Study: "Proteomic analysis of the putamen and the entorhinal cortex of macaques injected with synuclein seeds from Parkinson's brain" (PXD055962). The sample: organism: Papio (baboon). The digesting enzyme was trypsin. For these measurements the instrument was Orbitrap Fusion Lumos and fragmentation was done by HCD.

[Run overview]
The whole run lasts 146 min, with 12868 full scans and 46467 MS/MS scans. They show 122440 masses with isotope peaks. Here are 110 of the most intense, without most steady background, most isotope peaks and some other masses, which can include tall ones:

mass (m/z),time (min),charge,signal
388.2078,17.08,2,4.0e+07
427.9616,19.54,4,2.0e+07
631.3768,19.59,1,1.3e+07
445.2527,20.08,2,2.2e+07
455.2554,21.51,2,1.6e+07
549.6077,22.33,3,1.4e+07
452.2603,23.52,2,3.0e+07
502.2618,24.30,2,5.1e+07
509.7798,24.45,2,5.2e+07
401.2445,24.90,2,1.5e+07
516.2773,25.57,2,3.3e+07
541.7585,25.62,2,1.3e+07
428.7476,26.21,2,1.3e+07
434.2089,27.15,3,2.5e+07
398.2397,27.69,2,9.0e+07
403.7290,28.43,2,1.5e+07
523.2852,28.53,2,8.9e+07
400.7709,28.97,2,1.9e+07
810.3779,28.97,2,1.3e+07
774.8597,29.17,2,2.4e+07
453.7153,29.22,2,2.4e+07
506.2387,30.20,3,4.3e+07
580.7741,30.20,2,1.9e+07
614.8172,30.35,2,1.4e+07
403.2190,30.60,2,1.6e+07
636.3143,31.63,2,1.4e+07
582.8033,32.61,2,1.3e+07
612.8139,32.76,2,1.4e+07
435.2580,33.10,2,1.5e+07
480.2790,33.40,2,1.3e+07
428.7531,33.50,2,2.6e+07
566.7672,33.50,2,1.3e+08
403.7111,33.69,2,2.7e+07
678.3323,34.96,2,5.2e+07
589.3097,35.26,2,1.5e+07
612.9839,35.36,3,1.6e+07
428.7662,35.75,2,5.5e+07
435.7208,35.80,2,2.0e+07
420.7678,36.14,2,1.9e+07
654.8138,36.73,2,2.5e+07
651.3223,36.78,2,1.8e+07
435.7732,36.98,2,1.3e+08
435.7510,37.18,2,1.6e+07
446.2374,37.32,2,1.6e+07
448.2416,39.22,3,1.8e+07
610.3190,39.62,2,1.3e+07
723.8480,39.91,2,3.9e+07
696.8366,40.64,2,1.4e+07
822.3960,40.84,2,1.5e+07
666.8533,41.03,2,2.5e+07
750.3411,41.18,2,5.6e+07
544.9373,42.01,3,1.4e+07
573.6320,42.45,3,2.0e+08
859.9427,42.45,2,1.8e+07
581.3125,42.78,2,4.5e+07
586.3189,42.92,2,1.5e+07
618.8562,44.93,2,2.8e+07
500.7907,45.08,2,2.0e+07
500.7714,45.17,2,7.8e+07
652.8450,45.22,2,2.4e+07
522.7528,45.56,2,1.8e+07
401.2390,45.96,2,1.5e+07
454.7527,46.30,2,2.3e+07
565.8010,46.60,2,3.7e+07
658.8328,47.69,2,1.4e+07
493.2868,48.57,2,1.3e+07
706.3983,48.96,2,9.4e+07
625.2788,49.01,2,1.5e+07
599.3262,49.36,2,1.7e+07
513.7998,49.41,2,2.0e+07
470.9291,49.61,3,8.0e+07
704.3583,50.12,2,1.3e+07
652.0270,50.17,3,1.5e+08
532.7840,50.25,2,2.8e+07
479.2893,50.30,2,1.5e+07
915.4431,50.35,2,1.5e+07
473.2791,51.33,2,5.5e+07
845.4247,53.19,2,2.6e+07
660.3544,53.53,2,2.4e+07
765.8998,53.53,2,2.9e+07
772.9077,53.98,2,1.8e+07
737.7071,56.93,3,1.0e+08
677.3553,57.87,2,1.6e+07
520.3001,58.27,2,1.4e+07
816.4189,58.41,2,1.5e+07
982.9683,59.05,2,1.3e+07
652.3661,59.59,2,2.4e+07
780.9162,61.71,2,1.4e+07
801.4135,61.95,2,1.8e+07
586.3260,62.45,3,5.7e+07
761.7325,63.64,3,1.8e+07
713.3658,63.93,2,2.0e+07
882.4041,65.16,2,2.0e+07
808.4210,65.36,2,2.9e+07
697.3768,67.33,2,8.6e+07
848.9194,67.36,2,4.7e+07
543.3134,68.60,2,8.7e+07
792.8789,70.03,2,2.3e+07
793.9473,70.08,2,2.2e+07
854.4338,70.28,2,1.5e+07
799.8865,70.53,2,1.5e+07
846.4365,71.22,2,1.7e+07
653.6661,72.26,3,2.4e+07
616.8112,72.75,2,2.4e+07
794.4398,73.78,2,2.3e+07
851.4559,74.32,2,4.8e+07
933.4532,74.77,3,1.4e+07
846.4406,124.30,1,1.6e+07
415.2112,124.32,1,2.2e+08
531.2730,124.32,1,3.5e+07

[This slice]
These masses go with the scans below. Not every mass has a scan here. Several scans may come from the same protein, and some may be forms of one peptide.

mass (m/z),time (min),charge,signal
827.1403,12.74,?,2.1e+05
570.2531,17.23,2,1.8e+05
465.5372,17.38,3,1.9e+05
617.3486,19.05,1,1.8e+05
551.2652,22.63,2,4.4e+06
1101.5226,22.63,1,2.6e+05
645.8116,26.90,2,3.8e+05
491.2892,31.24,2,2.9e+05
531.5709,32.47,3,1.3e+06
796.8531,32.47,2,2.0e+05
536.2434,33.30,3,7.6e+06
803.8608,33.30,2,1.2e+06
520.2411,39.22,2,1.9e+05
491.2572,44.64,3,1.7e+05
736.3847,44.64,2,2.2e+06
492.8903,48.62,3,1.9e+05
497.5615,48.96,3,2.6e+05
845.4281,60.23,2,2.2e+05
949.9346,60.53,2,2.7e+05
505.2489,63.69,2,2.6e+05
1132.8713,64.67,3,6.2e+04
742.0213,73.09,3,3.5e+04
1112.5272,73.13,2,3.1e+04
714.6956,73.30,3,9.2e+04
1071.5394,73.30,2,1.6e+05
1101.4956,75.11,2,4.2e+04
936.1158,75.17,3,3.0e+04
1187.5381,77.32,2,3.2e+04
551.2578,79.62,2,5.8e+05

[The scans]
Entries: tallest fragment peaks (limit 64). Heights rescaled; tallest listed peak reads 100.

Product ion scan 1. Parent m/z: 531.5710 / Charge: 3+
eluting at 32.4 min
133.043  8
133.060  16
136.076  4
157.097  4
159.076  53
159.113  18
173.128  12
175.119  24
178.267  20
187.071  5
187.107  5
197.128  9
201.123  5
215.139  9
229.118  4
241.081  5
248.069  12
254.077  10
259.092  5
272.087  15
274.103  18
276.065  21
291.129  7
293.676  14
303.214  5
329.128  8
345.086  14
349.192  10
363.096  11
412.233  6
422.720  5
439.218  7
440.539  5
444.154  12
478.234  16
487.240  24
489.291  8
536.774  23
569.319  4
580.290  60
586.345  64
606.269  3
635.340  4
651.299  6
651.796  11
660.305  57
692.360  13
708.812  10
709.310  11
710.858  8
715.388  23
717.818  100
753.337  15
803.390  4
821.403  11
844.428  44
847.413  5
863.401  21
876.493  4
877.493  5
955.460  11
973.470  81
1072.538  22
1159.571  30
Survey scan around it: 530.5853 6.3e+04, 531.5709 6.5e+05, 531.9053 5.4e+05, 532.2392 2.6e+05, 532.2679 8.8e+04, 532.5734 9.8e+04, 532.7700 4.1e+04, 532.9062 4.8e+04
Candidate peptides: {"SADC[Carbamidomethyl]SVEEEPWKR": "99%"}
Protein: Amino acid transporter (SLC1A2, A0A2I3LZQ5, Papio anubis)
Fragment matches:
133.043  8 = C(cam) immonium
133.060  16 = ?
136.076  4 = ?
157.097  4 = ?
159.076  53 = b2
159.113  18 = int(SV-28)
173.128  12 = ?
175.119  24 = y1
178.267  20 = ?
187.071  5 = int(AD)
187.107  5 = int(SV)
197.128  9 = ?
201.123  5 = int(VE-28)
215.139  9 = ?
229.118  4 = int(VE)
241.081  5 = int(EE-18)
248.069  12 = int(C[Carbamidomethyl]S)
254.077  10 = ?
259.092  5 = int(EE)
272.087  15 = ?
274.103  18 = b3
276.065  21 = int(DC[Carbamidomethyl])
291.129  7 = ?
293.676  14 = y4^2
303.214  5 = y2
329.128  8 = ?
345.086  14 = int(DC[Carbamidomethyl]S-18)
349.192  10 = y5-18^2
363.096  11 = int(DC[Carbamidomethyl]S)
412.233  6 = int(PWK)
422.720  5 = y6^2
439.218  7 = ?
440.539  5 = y10^3
444.154  12 = ?
478.234  16 = y7-18^2
487.240  24 = y7^2
489.291  8 = y3
536.774  23 = y8^2
569.319  4 = y4-17
580.290  60 = y9^2
586.345  64 = y4
606.269  3 = ?
635.340  4 = ?
651.299  6 = y10-18^2
651.796  11 = y10-17^2
660.305  57 = y10^2
692.360  13 = ?
708.812  10 = y11-18^2
709.310  11 = y11-17^2
710.858  8 = ?
715.388  23 = y5
717.818  100 = y11^2
753.337  15 = y12^2
803.390  4 = ?
821.403  11 = ?
844.428  44 = y6
847.413  5 = ?
863.401  21 = ?
876.493  4 = ?
877.493  5 = ?
955.460  11 = y7-18
973.470  81 = y7
1072.538  22 = y8
1159.571  30 = y9

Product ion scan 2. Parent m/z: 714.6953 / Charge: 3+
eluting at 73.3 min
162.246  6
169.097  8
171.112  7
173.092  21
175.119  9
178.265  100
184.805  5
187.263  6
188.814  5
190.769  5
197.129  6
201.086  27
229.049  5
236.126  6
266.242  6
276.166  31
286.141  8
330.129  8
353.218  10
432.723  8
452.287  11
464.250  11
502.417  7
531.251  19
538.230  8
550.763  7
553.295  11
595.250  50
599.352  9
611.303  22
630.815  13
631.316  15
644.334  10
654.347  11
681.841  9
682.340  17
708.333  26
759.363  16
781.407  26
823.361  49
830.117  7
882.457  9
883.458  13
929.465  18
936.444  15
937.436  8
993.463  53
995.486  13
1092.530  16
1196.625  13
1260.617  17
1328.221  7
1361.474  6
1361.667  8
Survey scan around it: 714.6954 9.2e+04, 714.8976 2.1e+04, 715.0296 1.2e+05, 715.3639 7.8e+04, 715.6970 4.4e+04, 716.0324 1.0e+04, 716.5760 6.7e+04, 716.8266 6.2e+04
Candidate peptides: {"AEEPLAAVTPAVGLDLGM[Oxidation]DTR": "99%"}
Protein: Amphiphysin (AMPH, A0A8I5NPU8, Papio anubis)
Fragment matches:
162.246  6 = ?
169.097  8 = int(PA)
171.112  7 = int(AV)
173.092  21 = a2
175.119  9 = y1
178.265  100 = ?
184.805  5 = ?
187.263  6 = ?
188.814  5 = ?
190.769  5 = ?
197.129  6 = ?
201.086  27 = b2
229.049  5 = ?
236.126  6 = ?
266.242  6 = ?
276.166  31 = y2
286.141  8 = int(GLD)
330.129  8 = b3
353.218  10 = int(PLAA)
432.723  8 = ?
452.287  11 = int(PLAAV)
464.250  11 = ?
502.417  7 = ?
531.251  19 = y5-64
538.230  8 = y4
550.763  7 = ?
553.295  11 = int(PAVGLD)
595.250  50 = y5
599.352  9 = ?
611.303  22 = b6
630.815  13 = y12^2
631.316  15 = y12^2+i
644.334  10 = y6-64
654.347  11 = a7
681.841  9 = ?
682.340  17 = b7
708.333  26 = y6
759.363  16 = y7-64
781.407  26 = b8
823.361  49 = y7
830.117  7 = ?
882.457  9 = b9
883.458  13 = ?
929.465  18 = y9-64
936.444  15 = y8
937.436  8 = ?
993.463  53 = y9
995.486  13 = ?
1092.530  16 = y10
1196.625  13 = y12-64
1260.617  17 = y12
1328.221  7 = ?
1361.474  6 = ?
1361.667  8 = y13

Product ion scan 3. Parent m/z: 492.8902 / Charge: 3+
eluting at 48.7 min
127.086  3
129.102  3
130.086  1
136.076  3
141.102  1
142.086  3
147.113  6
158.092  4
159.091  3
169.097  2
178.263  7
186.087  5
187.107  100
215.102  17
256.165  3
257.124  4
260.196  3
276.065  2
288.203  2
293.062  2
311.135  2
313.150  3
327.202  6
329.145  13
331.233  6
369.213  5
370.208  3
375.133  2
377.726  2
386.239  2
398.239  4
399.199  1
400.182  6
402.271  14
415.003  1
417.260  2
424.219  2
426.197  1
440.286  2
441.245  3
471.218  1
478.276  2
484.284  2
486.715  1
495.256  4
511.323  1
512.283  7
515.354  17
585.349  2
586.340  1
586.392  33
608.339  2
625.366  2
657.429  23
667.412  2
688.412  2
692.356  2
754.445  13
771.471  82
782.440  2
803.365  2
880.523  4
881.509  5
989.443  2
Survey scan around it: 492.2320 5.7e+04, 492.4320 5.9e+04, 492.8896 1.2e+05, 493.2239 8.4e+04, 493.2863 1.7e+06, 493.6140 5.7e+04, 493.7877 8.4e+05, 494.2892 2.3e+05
Candidate peptides: {"C[Carbamidomethyl]DVLWEDFHQK": "90%"}
Protein: Amphiphysin (AMPH, A0A8I5NPU8, Papio anubis)
Fragment matches:
127.086  3 = ?
129.102  3 = y1-18
130.086  1 = y1-17
136.076  3 = ?
141.102  1 = ?
142.086  3 = ?
147.113  6 = y1
158.092  4 = ?
159.091  3 = W immonium
169.097  2 = ?
178.263  7 = ?
186.087  5 = ?
187.107  100 = ?
215.102  17 = ?
256.165  3 = ?
257.124  4 = ?
260.196  3 = ?
276.065  2 = b2
288.203  2 = ?
293.062  2 = ?
311.135  2 = ?
313.150  3 = ?
327.202  6 = ?
329.145  13 = ?
331.233  6 = ?
369.213  5 = ?
370.208  3 = ?
375.133  2 = b3
377.726  2 = ?
386.239  2 = ?
398.239  4 = ?
399.199  1 = ?
400.182  6 = ?
402.271  14 = ?
415.003  1 = ?
417.260  2 = ?
424.219  2 = ?
426.197  1 = ?
440.286  2 = ?
441.245  3 = ?
471.218  1 = ?
478.276  2 = ?
484.284  2 = ?
486.715  1 = y7-17^2
495.256  4 = ?
511.323  1 = ?
512.283  7 = ?
515.354  17 = ?
585.349  2 = ?
586.340  1 = ?
586.392  33 = ?
608.339  2 = ?
625.366  2 = ?
657.429  23 = ?
667.412  2 = ?
688.412  2 = ?
692.356  2 = ?
754.445  13 = ?
771.471  82 = ?
782.440  2 = ?
803.365  2 = y6
880.523  4 = ?
881.509  5 = ?
989.443  2 = y7
Likely also present: DVNAAIAAIK [z=2] - 215.102 [b2], 260.196 [y2], 329.145 [b3], 331.233 [y3], 400.182 [b4], 402.271 [y4], 471.218 [b5], 515.354 [y5], 586.392 [y6], 657.429 [y7], 771.471 [y8]

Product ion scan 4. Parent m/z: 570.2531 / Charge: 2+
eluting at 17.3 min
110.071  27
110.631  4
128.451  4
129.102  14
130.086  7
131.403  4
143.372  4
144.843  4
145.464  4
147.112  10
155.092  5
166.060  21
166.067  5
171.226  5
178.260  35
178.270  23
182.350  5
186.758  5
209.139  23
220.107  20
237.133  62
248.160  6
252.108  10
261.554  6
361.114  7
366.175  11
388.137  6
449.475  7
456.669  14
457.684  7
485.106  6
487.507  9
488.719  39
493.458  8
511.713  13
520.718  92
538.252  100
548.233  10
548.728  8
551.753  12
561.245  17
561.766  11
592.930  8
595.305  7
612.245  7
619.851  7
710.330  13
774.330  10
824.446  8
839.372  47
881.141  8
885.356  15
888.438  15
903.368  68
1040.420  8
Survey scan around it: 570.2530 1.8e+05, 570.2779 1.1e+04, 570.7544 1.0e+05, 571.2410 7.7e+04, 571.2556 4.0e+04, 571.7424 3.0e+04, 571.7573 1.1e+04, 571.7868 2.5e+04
Candidate peptides: {"VHEDIEM[Oxidation]TK, carrying a sodium ion in place of a proton (+21.982 Da) at an undetermined site": "90%"}
Protein: Amino acid transporter (SLC1A2, A0A2I3LZQ5, Papio anubis)
Fragment matches:
110.071  27 = H immonium
110.631  4 = ?
128.451  4 = ?
129.102  14 = y1-18
130.086  7 = y1-17
131.403  4 = ?
143.372  4 = ?
144.843  4 = ?
145.464  4 = ?
147.112  10 = y1
155.092  5 = ?
166.060  21 = ?
166.067  5 = ?
171.226  5 = ?
178.260  35 = ?
178.270  23 = ?
182.350  5 = ?
186.758  5 = ?
209.139  23 = a2
220.107  20 = ?
237.133  62 = b2
248.160  6 = y2
252.108  10 = ?
261.554  6 = ?
361.114  7 = ?
366.175  11 = b3
388.137  6 = ?
449.475  7 = ?
456.669  14 = ?
457.684  7 = ?
485.106  6 = ?
487.507  9 = ?
488.719  39 = y8-64^2
493.458  8 = ?
511.713  13 = y8-18^2
520.718  92 = y8^2
538.252  100 = prec-64^2
548.233  10 = ?
548.728  8 = ?
551.753  12 = ?
561.245  17 = prec-18^2
561.766  11 = ?
592.930  8 = ?
595.305  7 = ?
612.245  7 = ?
619.851  7 = ?
710.330  13 = y6-64
774.330  10 = y6
824.446  8 = ?
839.372  47 = y7-64
881.141  8 = ?
885.356  15 = y7-18
888.438  15 = ?
903.368  68 = y7
1040.420  8 = y8

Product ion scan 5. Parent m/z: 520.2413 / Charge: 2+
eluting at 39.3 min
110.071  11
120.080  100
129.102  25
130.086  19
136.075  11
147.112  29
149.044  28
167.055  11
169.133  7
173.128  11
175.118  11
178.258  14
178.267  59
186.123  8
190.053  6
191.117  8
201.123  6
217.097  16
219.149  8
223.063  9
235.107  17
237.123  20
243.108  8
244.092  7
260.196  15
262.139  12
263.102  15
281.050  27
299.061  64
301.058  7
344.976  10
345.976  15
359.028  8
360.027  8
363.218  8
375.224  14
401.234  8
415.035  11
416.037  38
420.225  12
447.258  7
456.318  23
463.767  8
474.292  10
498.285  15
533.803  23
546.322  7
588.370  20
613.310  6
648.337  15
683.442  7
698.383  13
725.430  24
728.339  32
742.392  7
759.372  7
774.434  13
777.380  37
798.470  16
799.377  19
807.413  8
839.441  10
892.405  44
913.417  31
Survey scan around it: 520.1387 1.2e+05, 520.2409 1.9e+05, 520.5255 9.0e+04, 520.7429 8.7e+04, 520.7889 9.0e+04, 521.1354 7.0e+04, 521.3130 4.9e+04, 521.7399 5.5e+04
Candidate peptides: {"FDEC[Propionamide]VLDK": "90%"}
Protein: NADH dehydrogenase [ubiquinone] 1 alpha subcomplex subunit 8 (NDUFA8, A0A8I5NVG5, Papio anubis)
Fragment matches:
110.071  11 = ?
120.080  100 = F immonium
129.102  25 = y1-18
130.086  19 = y1-17
136.075  11 = ?
147.112  29 = y1
149.044  28 = ?
167.055  11 = ?
169.133  7 = ?
173.128  11 = ?
175.118  11 = ?
178.258  14 = ?
178.267  59 = ?
186.123  8 = ?
190.053  6 = ?
191.117  8 = ?
201.123  6 = ?
217.097  16 = ?
219.149  8 = ?
223.063  9 = ?
235.107  17 = a2
237.123  20 = ?
243.108  8 = ?
244.092  7 = ?
260.196  15 = ?
262.139  12 = y2
263.102  15 = b2
281.050  27 = ?
299.061  64 = ?
301.058  7 = ?
344.976  10 = ?
345.976  15 = ?
359.028  8 = ?
360.027  8 = ?
363.218  8 = ?
375.224  14 = y3
401.234  8 = ?
415.035  11 = ?
416.037  38 = ?
420.225  12 = ?
447.258  7 = ?
456.318  23 = ?
463.767  8 = ?
474.292  10 = y4
498.285  15 = ?
533.803  23 = ?
546.322  7 = ?
588.370  20 = ?
613.310  6 = ?
648.337  15 = y5
683.442  7 = ?
698.383  13 = ?
725.430  24 = ?
728.339  32 = ?
742.392  7 = ?
759.372  7 = y6-18
774.434  13 = ?
777.380  37 = y6
798.470  16 = ?
799.377  19 = ?
807.413  8 = ?
839.441  10 = ?
892.405  44 = y7
913.417  31 = ?

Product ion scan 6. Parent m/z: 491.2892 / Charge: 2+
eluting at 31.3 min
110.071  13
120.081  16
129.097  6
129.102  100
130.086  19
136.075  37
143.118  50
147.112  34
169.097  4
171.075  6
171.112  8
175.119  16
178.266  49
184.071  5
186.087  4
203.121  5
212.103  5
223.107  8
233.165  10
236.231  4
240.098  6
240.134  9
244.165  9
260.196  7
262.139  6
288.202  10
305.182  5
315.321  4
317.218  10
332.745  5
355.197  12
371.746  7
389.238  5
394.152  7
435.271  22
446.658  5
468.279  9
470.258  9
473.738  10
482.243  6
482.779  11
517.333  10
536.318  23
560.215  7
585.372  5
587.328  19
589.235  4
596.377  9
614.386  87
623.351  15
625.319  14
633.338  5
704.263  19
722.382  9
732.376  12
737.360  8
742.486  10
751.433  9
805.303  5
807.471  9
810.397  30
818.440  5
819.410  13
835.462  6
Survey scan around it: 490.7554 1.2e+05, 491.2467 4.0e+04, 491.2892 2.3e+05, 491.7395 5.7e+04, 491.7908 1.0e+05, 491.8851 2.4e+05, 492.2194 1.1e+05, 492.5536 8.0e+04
Candidate peptides: {"[Gln->pyro-Glu]-QQKPSLGIK": "99%"}
Protein: Ankyrin 2 (ANK2, A0A2I3MZ30, Papio anubis)
Fragment matches:
110.071  13 = ?
120.081  16 = ?
129.097  6 = ?
129.102  100 = y1-18
130.086  19 = y1-17
136.075  37 = ?
143.118  50 = ?
147.112  34 = y1
169.097  4 = ?
171.075  6 = ?
171.112  8 = ?
175.119  16 = ?
178.266  49 = ?
184.071  5 = ?
186.087  4 = ?
203.121  5 = ?
212.103  5 = a2
223.107  8 = ?
233.165  10 = ?
236.231  4 = ?
240.098  6 = b2
240.134  9 = ?
244.165  9 = ?
260.196  7 = y2
262.139  6 = ?
288.202  10 = ?
305.182  5 = ?
315.321  4 = ?
317.218  10 = y3
332.745  5 = ?
355.197  12 = int(PSLG)
371.746  7 = y7^2
389.238  5 = ?
394.152  7 = ?
435.271  22 = ?
446.658  5 = ?
468.279  9 = int(PSLGI)
470.258  9 = ?
473.738  10 = ?
482.243  6 = ?
482.779  11 = prec-17^2
517.333  10 = y5
536.318  23 = ?
560.215  7 = ?
585.372  5 = ?
587.328  19 = ?
589.235  4 = ?
596.377  9 = y6-18
614.386  87 = y6
623.351  15 = ?
625.319  14 = ?
633.338  5 = ?
704.263  19 = ?
722.382  9 = b7
732.376  12 = ?
737.360  8 = ?
742.486  10 = y7
751.433  9 = ?
805.303  5 = ?
807.471  9 = a8
810.397  30 = ?
818.440  5 = b8-17
819.410  13 = ?
835.462  6 = b8
Likely also present: SGSHGYDM[Oxidation]STFIR [z=3] - 175.119 [y1], 288.202 [y2], 435.271 [y3], 536.318 [y4], 589.235 [b6], 623.351 [y5], 704.263 [b7]

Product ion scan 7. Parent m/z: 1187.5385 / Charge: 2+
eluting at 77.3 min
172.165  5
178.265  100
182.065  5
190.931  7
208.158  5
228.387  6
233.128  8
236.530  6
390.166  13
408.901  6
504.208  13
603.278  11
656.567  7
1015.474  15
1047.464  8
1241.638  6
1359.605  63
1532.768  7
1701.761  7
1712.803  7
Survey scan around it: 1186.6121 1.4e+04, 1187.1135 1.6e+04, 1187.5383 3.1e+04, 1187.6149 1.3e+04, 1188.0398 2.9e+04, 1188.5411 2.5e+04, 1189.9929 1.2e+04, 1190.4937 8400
Candidate peptides: {"[Gln->pyro-Glu]-QITSPYENVPSQSFFSSEESK": "60%"}
Protein: Ankyrin 2 (ANK2, A0A2I3MZ30, Papio anubis), if the peptide is right
Fragment matches:
172.165  5 = ?
178.265  100 = ?
182.065  5 = ?
190.931  7 = ?
208.158  5 = ?
228.387  6 = ?
233.128  8 = ?
236.530  6 = ?
390.166  13 = int(PYE)
408.901  6 = ?
504.208  13 = int(PYEN)
603.278  11 = int(PYENV)
656.567  7 = ?
1015.474  15 = b9
1047.464  8 = y9
1241.638  6 = ?
1359.605  63 = y12
1532.768  7 = ?
1701.761  7 = y15
1712.803  7 = ?

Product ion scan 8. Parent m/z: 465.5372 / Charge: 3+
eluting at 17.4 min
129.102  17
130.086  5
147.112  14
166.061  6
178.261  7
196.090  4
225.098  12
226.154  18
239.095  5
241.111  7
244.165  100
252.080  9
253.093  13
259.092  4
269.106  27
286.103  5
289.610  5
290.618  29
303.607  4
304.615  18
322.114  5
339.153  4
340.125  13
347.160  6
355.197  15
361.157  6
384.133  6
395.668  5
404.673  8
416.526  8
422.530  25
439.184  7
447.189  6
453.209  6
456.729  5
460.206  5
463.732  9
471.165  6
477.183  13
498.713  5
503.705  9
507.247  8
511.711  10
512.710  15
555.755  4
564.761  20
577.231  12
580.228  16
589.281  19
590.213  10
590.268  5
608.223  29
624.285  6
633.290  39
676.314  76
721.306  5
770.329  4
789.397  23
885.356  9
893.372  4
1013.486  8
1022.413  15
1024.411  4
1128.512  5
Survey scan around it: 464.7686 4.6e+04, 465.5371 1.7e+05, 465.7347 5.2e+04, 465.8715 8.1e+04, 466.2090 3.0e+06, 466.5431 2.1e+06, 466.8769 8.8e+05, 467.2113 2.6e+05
Candidate peptides: none found

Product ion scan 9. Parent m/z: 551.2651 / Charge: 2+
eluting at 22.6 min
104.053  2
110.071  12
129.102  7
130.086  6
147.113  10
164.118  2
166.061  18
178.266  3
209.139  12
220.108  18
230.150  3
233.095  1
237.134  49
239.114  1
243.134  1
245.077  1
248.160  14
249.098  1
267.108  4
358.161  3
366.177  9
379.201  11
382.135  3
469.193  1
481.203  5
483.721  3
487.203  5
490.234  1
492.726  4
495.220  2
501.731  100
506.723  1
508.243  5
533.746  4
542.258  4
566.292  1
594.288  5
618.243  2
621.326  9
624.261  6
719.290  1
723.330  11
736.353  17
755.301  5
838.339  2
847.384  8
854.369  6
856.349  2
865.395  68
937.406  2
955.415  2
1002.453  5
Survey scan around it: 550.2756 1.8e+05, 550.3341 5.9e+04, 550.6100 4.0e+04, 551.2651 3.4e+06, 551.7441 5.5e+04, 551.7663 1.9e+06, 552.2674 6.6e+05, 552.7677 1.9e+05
Relative to scan 4, the neutral mass is about 37.98 Da lighter. The peaks in common include that scan's b2, b3, y1 and y2. Shifted by that mass, divided by the ion's charge: that scan's y6 to 736.353, y7 to 865.395, y8 to 1002.453, y8^2 to 501.731.
Candidate peptides: {"VHEDIEMTK": "99%"}
Protein: Amino acid transporter (SLC1A2, A0A2I3LZQ5, Papio anubis)
Fragment matches:
104.053  2 = M immonium
110.071  12 = H immonium
129.102  7 = y1-18
130.086  6 = y1-17
147.113  10 = y1
164.118  2 = ?
166.061  18 = ?
178.266  3 = ?
209.139  12 = a2
220.108  18 = ?
230.150  3 = y2-18
233.095  1 = int(MT)
237.134  49 = b2
239.114  1 = int(HE-28)
243.134  1 = int(IE)
245.077  1 = int(ED)
248.160  14 = y2
249.098  1 = int(HE-18)
267.108  4 = int(HE)
358.161  3 = int(EDI)
366.177  9 = b3
379.201  11 = y3
382.135  3 = int(HED)
469.193  1 = ?
481.203  5 = b4
483.721  3 = ?
487.203  5 = int(EDIE)
490.234  1 = y4-18
492.726  4 = y8-18^2
495.220  2 = int(HEDI)
501.731  100 = y8^2
506.723  1 = ?
508.243  5 = y4
533.746  4 = ?
542.258  4 = prec-18^2
566.292  1 = a5
594.288  5 = b5
618.243  2 = ?
621.326  9 = y5
624.261  6 = ?
719.290  1 = ?
723.330  11 = b6
736.353  17 = y6
755.301  5 = ?
838.339  2 = ?
847.384  8 = y7-18
854.369  6 = b7
856.349  2 = ?
865.395  68 = y7
937.406  2 = b8-18
955.415  2 = b8
1002.453  5 = y8

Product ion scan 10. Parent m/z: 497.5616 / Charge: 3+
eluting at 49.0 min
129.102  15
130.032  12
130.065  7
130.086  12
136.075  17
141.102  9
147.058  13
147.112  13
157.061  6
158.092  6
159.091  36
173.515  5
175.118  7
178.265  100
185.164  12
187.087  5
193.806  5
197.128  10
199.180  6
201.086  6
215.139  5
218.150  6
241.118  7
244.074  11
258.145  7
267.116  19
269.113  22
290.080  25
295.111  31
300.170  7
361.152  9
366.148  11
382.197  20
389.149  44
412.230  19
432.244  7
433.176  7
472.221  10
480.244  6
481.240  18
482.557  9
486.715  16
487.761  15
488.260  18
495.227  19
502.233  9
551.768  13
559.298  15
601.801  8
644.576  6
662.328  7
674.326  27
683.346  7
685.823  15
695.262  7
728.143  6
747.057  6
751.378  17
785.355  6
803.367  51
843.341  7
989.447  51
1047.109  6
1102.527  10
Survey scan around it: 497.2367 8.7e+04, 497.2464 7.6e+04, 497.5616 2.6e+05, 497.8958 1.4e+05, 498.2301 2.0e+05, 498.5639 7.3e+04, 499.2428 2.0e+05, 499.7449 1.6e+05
Candidate peptides: none found

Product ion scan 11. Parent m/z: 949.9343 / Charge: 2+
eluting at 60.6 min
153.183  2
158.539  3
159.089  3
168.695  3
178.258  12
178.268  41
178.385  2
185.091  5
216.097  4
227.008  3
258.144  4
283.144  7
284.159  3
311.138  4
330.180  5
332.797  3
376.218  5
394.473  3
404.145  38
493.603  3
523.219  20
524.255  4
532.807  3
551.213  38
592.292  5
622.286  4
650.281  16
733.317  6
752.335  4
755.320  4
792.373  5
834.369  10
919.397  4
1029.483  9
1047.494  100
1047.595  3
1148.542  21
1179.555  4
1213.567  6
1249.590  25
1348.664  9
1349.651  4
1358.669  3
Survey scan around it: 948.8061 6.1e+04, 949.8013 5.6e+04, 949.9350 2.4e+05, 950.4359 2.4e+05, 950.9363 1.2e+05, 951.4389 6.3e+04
Candidate peptides: {"[Gln->pyro-Glu]-QEYFVTTPGTEASETQK": "99%"}
Protein: Ankyrin 2 (ANK2, A0A2I3MZ30, Papio anubis)
Fragment matches:
153.183  2 = ?
158.539  3 = ?
159.089  3 = ?
168.695  3 = ?
178.258  12 = ?
178.268  41 = ?
178.385  2 = ?
185.091  5 = ?
216.097  4 = ?
227.008  3 = ?
258.144  4 = y2-17
283.144  7 = int(YF-28)
284.159  3 = ?
311.138  4 = int(YF)
330.180  5 = ?
332.797  3 = ?
376.218  5 = y3
394.473  3 = ?
404.145  38 = b3
493.603  3 = ?
523.219  20 = a4
524.255  4 = y10^2
532.807  3 = ?
551.213  38 = b4
592.292  5 = y5
622.286  4 = a5
650.281  16 = b5
733.317  6 = b6-18
752.335  4 = ?
755.320  4 = ?
792.373  5 = y7
834.369  10 = b7-18
919.397  4 = ?
1029.483  9 = y10-18
1047.494  100 = y10
1047.595  3 = ?
1148.542  21 = y11
1179.555  4 = ?
1213.567  6 = ?
1249.590  25 = y12
1348.664  9 = y13
1349.651  4 = ?
1358.669  3 = ?

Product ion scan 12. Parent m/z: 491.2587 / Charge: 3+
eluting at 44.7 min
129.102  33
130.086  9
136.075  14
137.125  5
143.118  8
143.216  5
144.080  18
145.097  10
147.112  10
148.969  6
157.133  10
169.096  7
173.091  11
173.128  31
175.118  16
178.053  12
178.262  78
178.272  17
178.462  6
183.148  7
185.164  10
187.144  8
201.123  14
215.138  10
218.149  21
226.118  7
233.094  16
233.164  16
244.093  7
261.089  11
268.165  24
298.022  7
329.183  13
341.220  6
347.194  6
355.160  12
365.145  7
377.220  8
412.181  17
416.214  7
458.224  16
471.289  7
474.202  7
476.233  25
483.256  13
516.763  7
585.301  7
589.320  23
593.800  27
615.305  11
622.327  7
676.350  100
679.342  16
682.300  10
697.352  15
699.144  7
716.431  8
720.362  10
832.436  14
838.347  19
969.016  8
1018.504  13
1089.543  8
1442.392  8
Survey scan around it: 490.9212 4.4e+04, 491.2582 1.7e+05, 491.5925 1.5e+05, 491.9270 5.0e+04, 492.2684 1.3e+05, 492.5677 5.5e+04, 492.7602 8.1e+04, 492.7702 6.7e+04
Candidate peptides: {"ATLPAGEGVSLEEAK": "99%"}
Protein: Amphiphysin (AMPH, A0A8I5NPU8, Papio anubis)
Fragment matches:
129.102  33 = y1-18
130.086  9 = y1-17
136.075  14 = ?
137.125  5 = ?
143.118  8 = ?
143.216  5 = ?
144.080  18 = ?
145.097  10 = a2
147.112  10 = y1
148.969  6 = ?
157.133  10 = ?
169.096  7 = int(PA)
173.091  11 = b2
173.128  31 = ?
175.118  16 = ?
178.053  12 = ?
178.262  78 = ?
178.272  17 = ?
178.462  6 = ?
183.148  7 = ?
185.164  10 = ?
187.144  8 = int(TL-28)
201.123  14 = y2-17
215.138  10 = int(TL)
218.149  21 = y2
226.118  7 = int(PAG)
233.094  16 = ?
233.164  16 = ?
244.093  7 = int(GEG)
261.089  11 = ?
268.165  24 = b3-18
298.022  7 = ?
329.183  13 = y3-18
341.220  6 = ?
347.194  6 = y3
355.160  12 = int(PAGE)
365.145  7 = ?
377.220  8 = ?
412.181  17 = int(PAGEG)
416.214  7 = ?
458.224  16 = y4-18
471.289  7 = ?
474.202  7 = ?
476.233  25 = y4
483.256  13 = ?
516.763  7 = ?
585.301  7 = ?
589.320  23 = y5
593.800  27 = y12^2
615.305  11 = ?
622.327  7 = b7-18
676.350  100 = y6
679.342  16 = b8-18
682.300  10 = ?
697.352  15 = b8
699.144  7 = ?
716.431  8 = ?
720.362  10 = ?
832.436  14 = y8
838.347  19 = ?
969.016  8 = ?
1018.504  13 = y10
1089.543  8 = y11
1442.392  8 = ?

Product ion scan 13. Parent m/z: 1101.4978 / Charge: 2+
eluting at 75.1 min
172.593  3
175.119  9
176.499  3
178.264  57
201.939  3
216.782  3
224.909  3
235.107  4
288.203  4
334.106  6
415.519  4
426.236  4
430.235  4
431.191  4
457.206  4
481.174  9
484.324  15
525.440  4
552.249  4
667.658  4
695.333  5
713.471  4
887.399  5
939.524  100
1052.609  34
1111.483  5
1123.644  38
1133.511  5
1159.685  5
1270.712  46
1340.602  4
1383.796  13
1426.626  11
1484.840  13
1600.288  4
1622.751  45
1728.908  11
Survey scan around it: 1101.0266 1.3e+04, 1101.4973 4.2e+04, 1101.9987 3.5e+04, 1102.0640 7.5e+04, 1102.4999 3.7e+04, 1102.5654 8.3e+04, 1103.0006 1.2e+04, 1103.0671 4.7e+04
Candidate peptides: {"FSMDVPVSDLAETDEIYDR": "90%"}
Protein: Ankyrin 2 (ANK2, A0A2I3MZ30, Papio anubis)
Fragment matches:
172.593  3 = ?
175.119  9 = y1
176.499  3 = ?
178.264  57 = ?
201.939  3 = ?
216.782  3 = ?
224.909  3 = ?
235.107  4 = b2
288.203  4 = ?
334.106  6 = ?
415.519  4 = ?
426.236  4 = ?
430.235  4 = ?
431.191  4 = ?
457.206  4 = ?
481.174  9 = b4
484.324  15 = ?
525.440  4 = ?
552.249  4 = ?
667.658  4 = ?
695.333  5 = y5
713.471  4 = ?
887.399  5 = ?
939.524  100 = ?
1052.609  34 = ?
1111.483  5 = y9
1123.644  38 = ?
1133.511  5 = ?
1159.685  5 = ?
1270.712  46 = ?
1340.602  4 = ?
1383.796  13 = ?
1426.626  11 = y12
1484.840  13 = ?
1600.288  4 = ?
1622.751  45 = y14
1728.908  11 = ?

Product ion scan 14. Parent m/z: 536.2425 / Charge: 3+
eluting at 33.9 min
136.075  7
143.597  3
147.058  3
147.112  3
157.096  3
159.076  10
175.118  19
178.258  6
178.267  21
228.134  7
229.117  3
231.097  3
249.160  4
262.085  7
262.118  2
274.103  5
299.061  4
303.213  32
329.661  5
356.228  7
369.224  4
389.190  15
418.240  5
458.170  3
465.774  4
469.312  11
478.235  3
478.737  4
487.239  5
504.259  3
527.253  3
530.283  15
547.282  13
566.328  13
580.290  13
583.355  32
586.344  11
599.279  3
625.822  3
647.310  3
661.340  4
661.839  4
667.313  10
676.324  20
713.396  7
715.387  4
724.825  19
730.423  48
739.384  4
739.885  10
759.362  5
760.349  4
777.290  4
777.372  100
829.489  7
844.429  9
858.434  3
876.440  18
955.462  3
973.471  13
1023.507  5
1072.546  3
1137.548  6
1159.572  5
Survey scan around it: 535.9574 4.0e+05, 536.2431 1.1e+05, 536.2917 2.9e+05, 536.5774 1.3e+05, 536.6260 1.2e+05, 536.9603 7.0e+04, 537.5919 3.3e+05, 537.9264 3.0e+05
Relative to scan 1, the neutral mass is about 14.01 Da heavier. The peaks in common include scan 1's y4, y5, y6, y7, y7^2, y8, y9 and y9^2. Moved by the same mass, divided by the ion's charge: that scan's y10^2 to 667.313, y11^2 to 724.825, y12^2 to 760.349.
Candidate peptides: {"SADC[Propionamide]SVEEEPWKR": "90%"}
Protein: Amino acid transporter (SLC1A2, A0A2I3LZQ5, Papio anubis)
Fragment matches:
136.075  7 = ?
143.597  3 = y2-17^2
147.058  3 = ?
147.112  3 = ?
157.096  3 = ?
159.076  10 = b2
175.118  19 = y1
178.258  6 = ?
178.267  21 = ?
228.134  7 = ?
229.117  3 = ?
231.097  3 = ?
249.160  4 = ?
262.085  7 = ?
262.118  2 = ?
274.103  5 = b3
299.061  4 = ?
303.213  32 = y2
329.661  5 = ?
356.228  7 = ?
369.224  4 = ?
389.190  15 = ?
418.240  5 = ?
458.170  3 = ?
465.774  4 = ?
469.312  11 = ?
478.235  3 = y7-18^2
478.737  4 = ?
487.239  5 = y7^2
504.259  3 = ?
527.253  3 = ?
530.283  15 = ?
547.282  13 = ?
566.328  13 = ?
580.290  13 = y9^2
583.355  32 = ?
586.344  11 = y4
599.279  3 = ?
625.822  3 = ?
647.310  3 = ?
661.340  4 = ?
661.839  4 = ?
667.313  10 = y10^2
676.324  20 = ?
713.396  7 = ?
715.387  4 = y5
724.825  19 = y11^2
730.423  48 = ?
739.384  4 = ?
739.885  10 = ?
759.362  5 = ?
760.349  4 = y12^2
777.290  4 = ?
777.372  100 = ?
829.489  7 = ?
844.429  9 = y6
858.434  3 = ?
876.440  18 = ?
955.462  3 = y7-18
973.471  13 = y7
1023.507  5 = ?
1072.546  3 = y8
1137.548  6 = ?
1159.572  5 = y9

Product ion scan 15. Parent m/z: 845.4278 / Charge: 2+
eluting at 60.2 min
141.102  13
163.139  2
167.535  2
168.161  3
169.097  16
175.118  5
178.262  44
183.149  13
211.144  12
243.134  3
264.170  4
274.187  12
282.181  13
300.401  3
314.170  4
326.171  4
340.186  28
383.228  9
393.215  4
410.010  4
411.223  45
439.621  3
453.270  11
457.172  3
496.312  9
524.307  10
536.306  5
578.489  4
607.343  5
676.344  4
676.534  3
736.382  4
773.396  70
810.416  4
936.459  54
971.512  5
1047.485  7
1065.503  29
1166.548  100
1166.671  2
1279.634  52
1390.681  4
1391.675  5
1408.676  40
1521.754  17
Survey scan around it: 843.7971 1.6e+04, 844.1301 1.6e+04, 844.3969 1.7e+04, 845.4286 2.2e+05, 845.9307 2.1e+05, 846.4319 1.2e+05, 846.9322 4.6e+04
Candidate peptides: {"APLEITEYPC[Carbamidomethyl]VE[Methyl]VR": "85%"}
Protein: Ankyrin 2 (ANK2, A0A2I3MZ30, Papio anubis)
Fragment matches:
141.102  13 = a2
163.139  2 = ?
167.535  2 = ?
168.161  3 = ?
169.097  16 = b2
175.118  5 = y1
178.262  44 = ?
183.149  13 = int(PL-28)
211.144  12 = int(PL)
243.134  3 = int(LE)
264.170  4 = b3-18
274.187  12 = y2
282.181  13 = b3
300.401  3 = ?
314.170  4 = ?
326.171  4 = ?
340.186  28 = int(PLE)
383.228  9 = a4
393.215  4 = b4-18
410.010  4 = ?
411.223  45 = b4
439.621  3 = ?
453.270  11 = int(PLEI)
457.172  3 = ?
496.312  9 = a5
524.307  10 = b5
536.306  5 = ?
578.489  4 = ?
607.343  5 = b6-18
676.344  4 = y5
676.534  3 = ?
736.382  4 = b7-18
773.396  70 = y6
810.416  4 = ?
936.459  54 = y7
971.512  5 = ?
1047.485  7 = y8-18
1065.503  29 = y8
1166.548  100 = y9
1166.671  2 = ?
1279.634  52 = y10
1390.681  4 = ?
1391.675  5 = ?
1408.676  40 = y11
1521.754  17 = y12

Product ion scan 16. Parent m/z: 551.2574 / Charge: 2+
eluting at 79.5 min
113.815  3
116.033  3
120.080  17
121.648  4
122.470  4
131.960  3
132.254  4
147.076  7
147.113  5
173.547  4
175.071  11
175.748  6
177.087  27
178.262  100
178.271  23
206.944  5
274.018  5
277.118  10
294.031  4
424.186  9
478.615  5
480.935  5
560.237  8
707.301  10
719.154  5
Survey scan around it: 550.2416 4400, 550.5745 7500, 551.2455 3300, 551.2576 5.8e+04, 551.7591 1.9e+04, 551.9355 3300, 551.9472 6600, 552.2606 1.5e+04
Candidate peptides: not identified

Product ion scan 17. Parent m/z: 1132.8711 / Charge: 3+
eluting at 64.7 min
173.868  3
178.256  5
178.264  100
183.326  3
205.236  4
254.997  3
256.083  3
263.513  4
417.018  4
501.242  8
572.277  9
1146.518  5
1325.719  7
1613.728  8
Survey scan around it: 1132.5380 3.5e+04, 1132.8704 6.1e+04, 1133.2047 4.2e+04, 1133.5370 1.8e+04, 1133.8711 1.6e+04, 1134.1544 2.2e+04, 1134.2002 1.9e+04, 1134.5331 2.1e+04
Candidate peptides: {"VEQQLSDLDTPVQETVGPQGQDMTNIAPDNR selected as M+1": "60%"}
Protein: Ankyrin 2 (ANK2, A0A2I3MZ30, Papio anubis), if the peptide is right
Fragment matches:
173.868  3 = ?
178.256  5 = ?
178.264  100 = ?
183.326  3 = ?
205.236  4 = ?
254.997  3 = ?
256.083  3 = ?
263.513  4 = ?
417.018  4 = ?
501.242  8 = y4
572.277  9 = y5
1146.518  5 = y10
1325.719  7 = ?
1613.728  8 = y15

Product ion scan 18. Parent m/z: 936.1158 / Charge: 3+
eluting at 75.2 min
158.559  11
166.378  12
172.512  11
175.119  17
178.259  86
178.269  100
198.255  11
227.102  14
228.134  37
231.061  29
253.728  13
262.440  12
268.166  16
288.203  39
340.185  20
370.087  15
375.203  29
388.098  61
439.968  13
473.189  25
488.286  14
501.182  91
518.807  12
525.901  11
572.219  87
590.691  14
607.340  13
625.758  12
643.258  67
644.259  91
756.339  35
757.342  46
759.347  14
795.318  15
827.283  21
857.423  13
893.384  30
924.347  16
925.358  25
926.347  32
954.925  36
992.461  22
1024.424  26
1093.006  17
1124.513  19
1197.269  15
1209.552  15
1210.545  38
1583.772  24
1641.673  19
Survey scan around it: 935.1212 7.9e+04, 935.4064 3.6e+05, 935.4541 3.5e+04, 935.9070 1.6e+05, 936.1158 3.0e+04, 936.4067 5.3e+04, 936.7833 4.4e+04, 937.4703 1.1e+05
Candidate peptides: {"LNFLAPELPAVAEFSTSETM[Oxidation]GHSADR": "90%"}
Protein: Trifunctional enzyme subunit beta, mitochondrial (HADHB, A0A2I3MBU6, Papio anubis)
Fragment matches:
158.559  11 = ?
166.378  12 = ?
172.512  11 = ?
175.119  17 = y1
178.259  86 = ?
178.269  100 = ?
198.255  11 = ?
227.102  14 = ?
228.134  37 = b2
231.061  29 = ?
253.728  13 = ?
262.440  12 = ?
268.166  16 = ?
288.203  39 = ?
340.185  20 = ?
370.087  15 = ?
375.203  29 = b3
388.098  61 = ?
439.968  13 = ?
473.189  25 = ?
488.286  14 = b4
501.182  91 = ?
518.807  12 = ?
525.901  11 = ?
572.219  87 = ?
590.691  14 = ?
607.340  13 = ?
625.758  12 = ?
643.258  67 = ?
644.259  91 = ?
756.339  35 = ?
757.342  46 = ?
759.347  14 = ?
795.318  15 = ?
827.283  21 = ?
857.423  13 = ?
893.384  30 = ?
924.347  16 = ?
925.358  25 = ?
926.347  32 = ?
954.925  36 = y18^2
992.461  22 = ?
1024.424  26 = ?
1093.006  17 = ?
1124.513  19 = y21^2
1197.269  15 = ?
1209.552  15 = ?
1210.545  38 = ?
1583.772  24 = ?
1641.673  19 = y15

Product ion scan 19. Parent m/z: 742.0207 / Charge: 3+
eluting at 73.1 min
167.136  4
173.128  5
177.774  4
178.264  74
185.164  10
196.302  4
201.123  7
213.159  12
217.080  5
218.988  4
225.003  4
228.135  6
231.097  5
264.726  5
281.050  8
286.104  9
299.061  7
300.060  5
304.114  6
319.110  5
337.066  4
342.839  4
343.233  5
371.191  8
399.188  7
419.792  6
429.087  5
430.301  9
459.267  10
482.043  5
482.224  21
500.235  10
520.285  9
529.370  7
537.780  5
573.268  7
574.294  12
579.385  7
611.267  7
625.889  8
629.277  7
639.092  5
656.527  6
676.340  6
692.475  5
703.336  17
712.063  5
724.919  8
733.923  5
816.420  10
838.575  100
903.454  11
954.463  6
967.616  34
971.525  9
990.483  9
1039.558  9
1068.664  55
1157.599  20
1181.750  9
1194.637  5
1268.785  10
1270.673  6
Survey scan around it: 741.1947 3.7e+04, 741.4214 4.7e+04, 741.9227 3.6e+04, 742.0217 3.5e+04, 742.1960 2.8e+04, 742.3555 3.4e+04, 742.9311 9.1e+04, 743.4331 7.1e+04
Candidate peptides: {"LGFPGGFVDTQDSSLEDGLNR": "90%"}
Protein: U8 snoRNA-decapping enzyme (NUDT16, A0A096MTN4, Papio anubis)
Fragment matches:
167.136  4 = ?
173.128  5 = ?
177.774  4 = ?
178.264  74 = ?
185.164  10 = ?
196.302  4 = ?
201.123  7 = ?
213.159  12 = ?
217.080  5 = ?
218.988  4 = ?
225.003  4 = ?
228.135  6 = ?
231.097  5 = ?
264.726  5 = ?
281.050  8 = ?
286.104  9 = ?
299.061  7 = ?
300.060  5 = ?
304.114  6 = ?
319.110  5 = ?
337.066  4 = ?
342.839  4 = ?
343.233  5 = ?
371.191  8 = ?
399.188  7 = ?
419.792  6 = ?
429.087  5 = ?
430.301  9 = ?
459.267  10 = y4
482.043  5 = ?
482.224  21 = ?
500.235  10 = ?
520.285  9 = ?
529.370  7 = ?
537.780  5 = ?
573.268  7 = ?
574.294  12 = y5
579.385  7 = ?
611.267  7 = ?
625.889  8 = ?
629.277  7 = ?
639.092  5 = ?
656.527  6 = ?
676.340  6 = b7
692.475  5 = ?
703.336  17 = y6
712.063  5 = ?
724.919  8 = ?
733.923  5 = ?
816.420  10 = y7
838.575  100 = ?
903.454  11 = y8
954.463  6 = ?
967.616  34 = ?
971.525  9 = ?
990.483  9 = y9
1039.558  9 = ?
1068.664  55 = ?
1157.599  20 = ?
1181.750  9 = ?
1194.637  5 = ?
1268.785  10 = ?
1270.673  6 = ?
Likely also present: ESSLTEPVIVGLLK [z=2] - 217.080 [b2], 304.114 [b3], 430.301 [y4], 529.370 [y5], 838.575 [y8], 967.616 [y9], 1068.664 [y10], 1181.750 [y11], 1268.785 [y12]

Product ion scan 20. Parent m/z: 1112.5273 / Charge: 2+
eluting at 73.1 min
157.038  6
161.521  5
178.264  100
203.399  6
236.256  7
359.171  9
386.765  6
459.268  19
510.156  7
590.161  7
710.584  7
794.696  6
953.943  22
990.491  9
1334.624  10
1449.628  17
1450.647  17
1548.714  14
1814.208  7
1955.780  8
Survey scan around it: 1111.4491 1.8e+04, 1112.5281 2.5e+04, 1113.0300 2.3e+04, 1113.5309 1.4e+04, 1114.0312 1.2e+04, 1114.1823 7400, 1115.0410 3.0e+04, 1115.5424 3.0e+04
Candidate peptides: {"LGFPGGFVDTQDSSLEDGLNR": "90%"}
Protein: U8 snoRNA-decapping enzyme (NUDT16, A0A096MTN4, Papio anubis)
Fragment matches:
157.038  6 = ?
161.521  5 = ?
178.264  100 = ?
203.399  6 = ?
236.256  7 = ?
359.171  9 = int(GFPG)
386.765  6 = ?
459.268  19 = y4
510.156  7 = ?
590.161  7 = ?
710.584  7 = ?
794.696  6 = ?
953.943  22 = y18^2
990.491  9 = y9
1334.624  10 = y12
1449.628  17 = ?
1450.647  17 = ?
1548.714  14 = y14
1814.208  7 = ?
1955.780  8 = ?

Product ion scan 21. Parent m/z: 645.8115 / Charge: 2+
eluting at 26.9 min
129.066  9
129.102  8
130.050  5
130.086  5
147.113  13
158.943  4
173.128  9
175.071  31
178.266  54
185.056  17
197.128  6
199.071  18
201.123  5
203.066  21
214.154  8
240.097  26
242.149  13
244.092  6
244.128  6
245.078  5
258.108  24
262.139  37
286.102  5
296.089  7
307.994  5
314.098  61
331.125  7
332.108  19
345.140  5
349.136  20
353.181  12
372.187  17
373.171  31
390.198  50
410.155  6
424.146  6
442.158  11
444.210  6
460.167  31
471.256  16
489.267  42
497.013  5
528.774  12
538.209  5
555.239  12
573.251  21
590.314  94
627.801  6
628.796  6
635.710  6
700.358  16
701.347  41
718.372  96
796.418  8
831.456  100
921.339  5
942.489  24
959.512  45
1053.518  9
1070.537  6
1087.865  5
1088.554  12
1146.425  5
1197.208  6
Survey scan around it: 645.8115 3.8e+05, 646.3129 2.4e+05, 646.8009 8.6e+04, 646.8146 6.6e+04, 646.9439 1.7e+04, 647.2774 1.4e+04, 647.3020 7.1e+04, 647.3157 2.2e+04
Candidate peptides: {"DSEQLQTVQDK": "99%"}
Protein: Ankyrin 2 (ANK2, A0A2I3MZ30, Papio anubis)
Fragment matches:
129.066  9 = ?
129.102  8 = y1-18
130.050  5 = ?
130.086  5 = y1-17
147.113  13 = y1
158.943  4 = ?
173.128  9 = int(TV-28)
175.071  31 = a2
178.266  54 = ?
185.056  17 = b2-18
197.128  6 = ?
199.071  18 = ?
201.123  5 = int(TV)
203.066  21 = b2
214.154  8 = int(QL-28)
240.097  26 = int(EQ-18)
242.149  13 = int(QL)
244.092  6 = int(QD)
244.128  6 = y2-18
245.078  5 = ?
258.108  24 = int(EQ)
262.139  37 = y2
286.102  5 = ?
296.089  7 = ?
307.994  5 = ?
314.098  61 = b3-18
331.125  7 = ?
332.108  19 = b3
345.140  5 = int(SEQ)
349.136  20 = ?
353.181  12 = ?
372.187  17 = y3-18
373.171  31 = y3-17
390.198  50 = y3
410.155  6 = ?
424.146  6 = ?
442.158  11 = b4-18
444.210  6 = int(TVQD)
460.167  31 = b4
471.256  16 = y4-18
489.267  42 = y4
497.013  5 = ?
528.774  12 = ?
538.209  5 = ?
555.239  12 = b5-18
573.251  21 = b5
590.314  94 = y5
627.801  6 = ?
628.796  6 = ?
635.710  6 = ?
700.358  16 = y6-18
701.347  41 = y6-17
718.372  96 = y6
796.418  8 = ?
831.456  100 = y7
921.339  5 = ?
942.489  24 = y8-17
959.512  45 = y8
1053.518  9 = ?
1070.537  6 = y9-18
1087.865  5 = ?
1088.554  12 = y9
1146.425  5 = ?
1197.208  6 = ?

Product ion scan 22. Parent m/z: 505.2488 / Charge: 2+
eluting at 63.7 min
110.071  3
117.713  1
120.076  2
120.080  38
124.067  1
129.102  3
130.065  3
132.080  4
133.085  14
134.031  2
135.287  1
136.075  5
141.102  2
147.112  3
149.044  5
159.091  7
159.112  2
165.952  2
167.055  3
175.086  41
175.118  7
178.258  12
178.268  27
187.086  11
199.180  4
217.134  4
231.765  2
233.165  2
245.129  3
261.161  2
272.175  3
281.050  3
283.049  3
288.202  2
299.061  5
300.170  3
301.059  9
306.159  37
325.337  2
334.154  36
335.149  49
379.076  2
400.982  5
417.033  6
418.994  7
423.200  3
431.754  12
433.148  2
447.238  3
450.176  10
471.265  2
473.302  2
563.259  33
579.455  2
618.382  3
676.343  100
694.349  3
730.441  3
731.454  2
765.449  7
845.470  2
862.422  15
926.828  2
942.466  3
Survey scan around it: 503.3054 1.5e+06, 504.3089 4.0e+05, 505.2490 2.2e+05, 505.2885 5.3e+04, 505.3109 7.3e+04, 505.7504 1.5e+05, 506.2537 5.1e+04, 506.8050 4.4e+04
Candidate peptides: {"FWLIDC[Carbamidomethyl]R": "99%"}
Protein: Ankyrin 2 (ANK2, A0A2I3MZ30, Papio anubis)
Fragment matches:
110.071  3 = ?
117.713  1 = ?
120.076  2 = ?
120.080  38 = F immonium
124.067  1 = ?
129.102  3 = ?
130.065  3 = ?
132.080  4 = ?
133.085  14 = ?
134.031  2 = ?
135.287  1 = ?
136.075  5 = ?
141.102  2 = ?
147.112  3 = ?
149.044  5 = ?
159.091  7 = W immonium
159.112  2 = ?
165.952  2 = ?
167.055  3 = ?
175.086  41 = ?
175.118  7 = y1
178.258  12 = ?
178.268  27 = ?
187.086  11 = ?
199.180  4 = ?
217.134  4 = ?
231.765  2 = ?
233.165  2 = ?
245.129  3 = ?
261.161  2 = ?
272.175  3 = int(WL-28)
281.050  3 = ?
283.049  3 = ?
288.202  2 = ?
299.061  5 = ?
300.170  3 = int(WL)
301.059  9 = ?
306.159  37 = a2
325.337  2 = ?
334.154  36 = b2
335.149  49 = y2
379.076  2 = ?
400.982  5 = ?
417.033  6 = ?
418.994  7 = ?
423.200  3 = y6-17^2
431.754  12 = ?
433.148  2 = y3-17
447.238  3 = b3
450.176  10 = y3
471.265  2 = ?
473.302  2 = ?
563.259  33 = y4
579.455  2 = ?
618.382  3 = ?
676.343  100 = y5
694.349  3 = ?
730.441  3 = ?
731.454  2 = ?
765.449  7 = ?
845.470  2 = ?
862.422  15 = y6
926.828  2 = ?
942.466  3 = ?

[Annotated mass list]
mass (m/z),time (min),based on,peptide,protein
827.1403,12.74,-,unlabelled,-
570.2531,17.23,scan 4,"VHEDIEM[Oxidation]TK and a sodium ion in place of a proton (+21.982 Da), position not fixed by the fragments",SLC1A2
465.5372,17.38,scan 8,unlabelled,-
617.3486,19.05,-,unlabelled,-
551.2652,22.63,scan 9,VHEDIEMTK,SLC1A2
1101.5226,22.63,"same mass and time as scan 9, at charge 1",VHEDIEMTK,SLC1A2
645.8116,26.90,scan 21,DSEQLQTVQDK,ANK2
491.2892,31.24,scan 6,[Gln->pyro-Glu]-QQKPSLGIK,ANK2
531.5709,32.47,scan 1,SADC[Carbamidomethyl]SVEEEPWKR,SLC1A2
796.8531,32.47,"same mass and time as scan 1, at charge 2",SADC[Carbamidomethyl]SVEEEPWKR,SLC1A2
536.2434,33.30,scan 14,SADC[Propionamide]SVEEEPWKR,SLC1A2
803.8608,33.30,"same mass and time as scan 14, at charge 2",SADC[Propionamide]SVEEEPWKR,SLC1A2
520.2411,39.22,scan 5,FDEC[Propionamide]VLDK,NDUFA8
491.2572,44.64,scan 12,ATLPAGEGVSLEEAK,AMPH
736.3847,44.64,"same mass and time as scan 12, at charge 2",ATLPAGEGVSLEEAK,AMPH
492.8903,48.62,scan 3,C[Carbamidomethyl]DVLWEDFHQK,AMPH
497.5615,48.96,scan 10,unlabelled,-
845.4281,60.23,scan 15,APLEITEYPC[Carbamidomethyl]VE[Methyl]VR,ANK2
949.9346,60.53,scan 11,[Gln->pyro-Glu]-QEYFVTTPGTEASETQK,ANK2
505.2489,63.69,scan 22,FWLIDC[Carbamidomethyl]R,ANK2
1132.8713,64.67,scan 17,VEQQLSDLDTPVQETVGPQGQDMTNIAPDNR selected as M+1 (uncertain),"ANK2, if the peptide is right"
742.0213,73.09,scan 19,LGFPGGFVDTQDSSLEDGLNR,NUDT16
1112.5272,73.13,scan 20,LGFPGGFVDTQDSSLEDGLNR,NUDT16
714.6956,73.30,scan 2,AEEPLAAVTPAVGLDLGM[Oxidation]DTR,AMPH
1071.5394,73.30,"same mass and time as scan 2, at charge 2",AEEPLAAVTPAVGLDLGM[Oxidation]DTR,AMPH
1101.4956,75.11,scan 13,FSMDVPVSDLAETDEIYDR,ANK2
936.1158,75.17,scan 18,LNFLAPELPAVAEFSTSETM[Oxidation]GHSADR,HADHB
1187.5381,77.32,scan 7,[Gln->pyro-Glu]-QITSPYENVPSQSFFSSEESK (uncertain),"ANK2, if the peptide is right"
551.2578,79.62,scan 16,unlabelled,-

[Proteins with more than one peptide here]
- Scans 1, 4, 9 and 14: 2 peptides of Amino acid transporter (SLC1A2, A0A2I3LZQ5, Papio anubis). These scans cover residues 510-518 and 560-572 of its 574 residues.
- Scans 2, 3 and 12: 3 peptides of Amphiphysin (AMPH, A0A8I5NPU8, Papio anubis). These scans cover residues 102-112, 611-631 and 671-685 of its 868 residues.
- Scans 6, 11, 13, 15, 21 and 22: 6 peptides of Ankyrin 2 (ANK2, A0A2I3MZ30, Papio anubis). These scans cover residues 1326-1332, 1634-1647, 1659-1669, 1701-1709, 2912-2930 and 3778-3794 of its 4144 residues. Scans 7 and 17 may belong here too.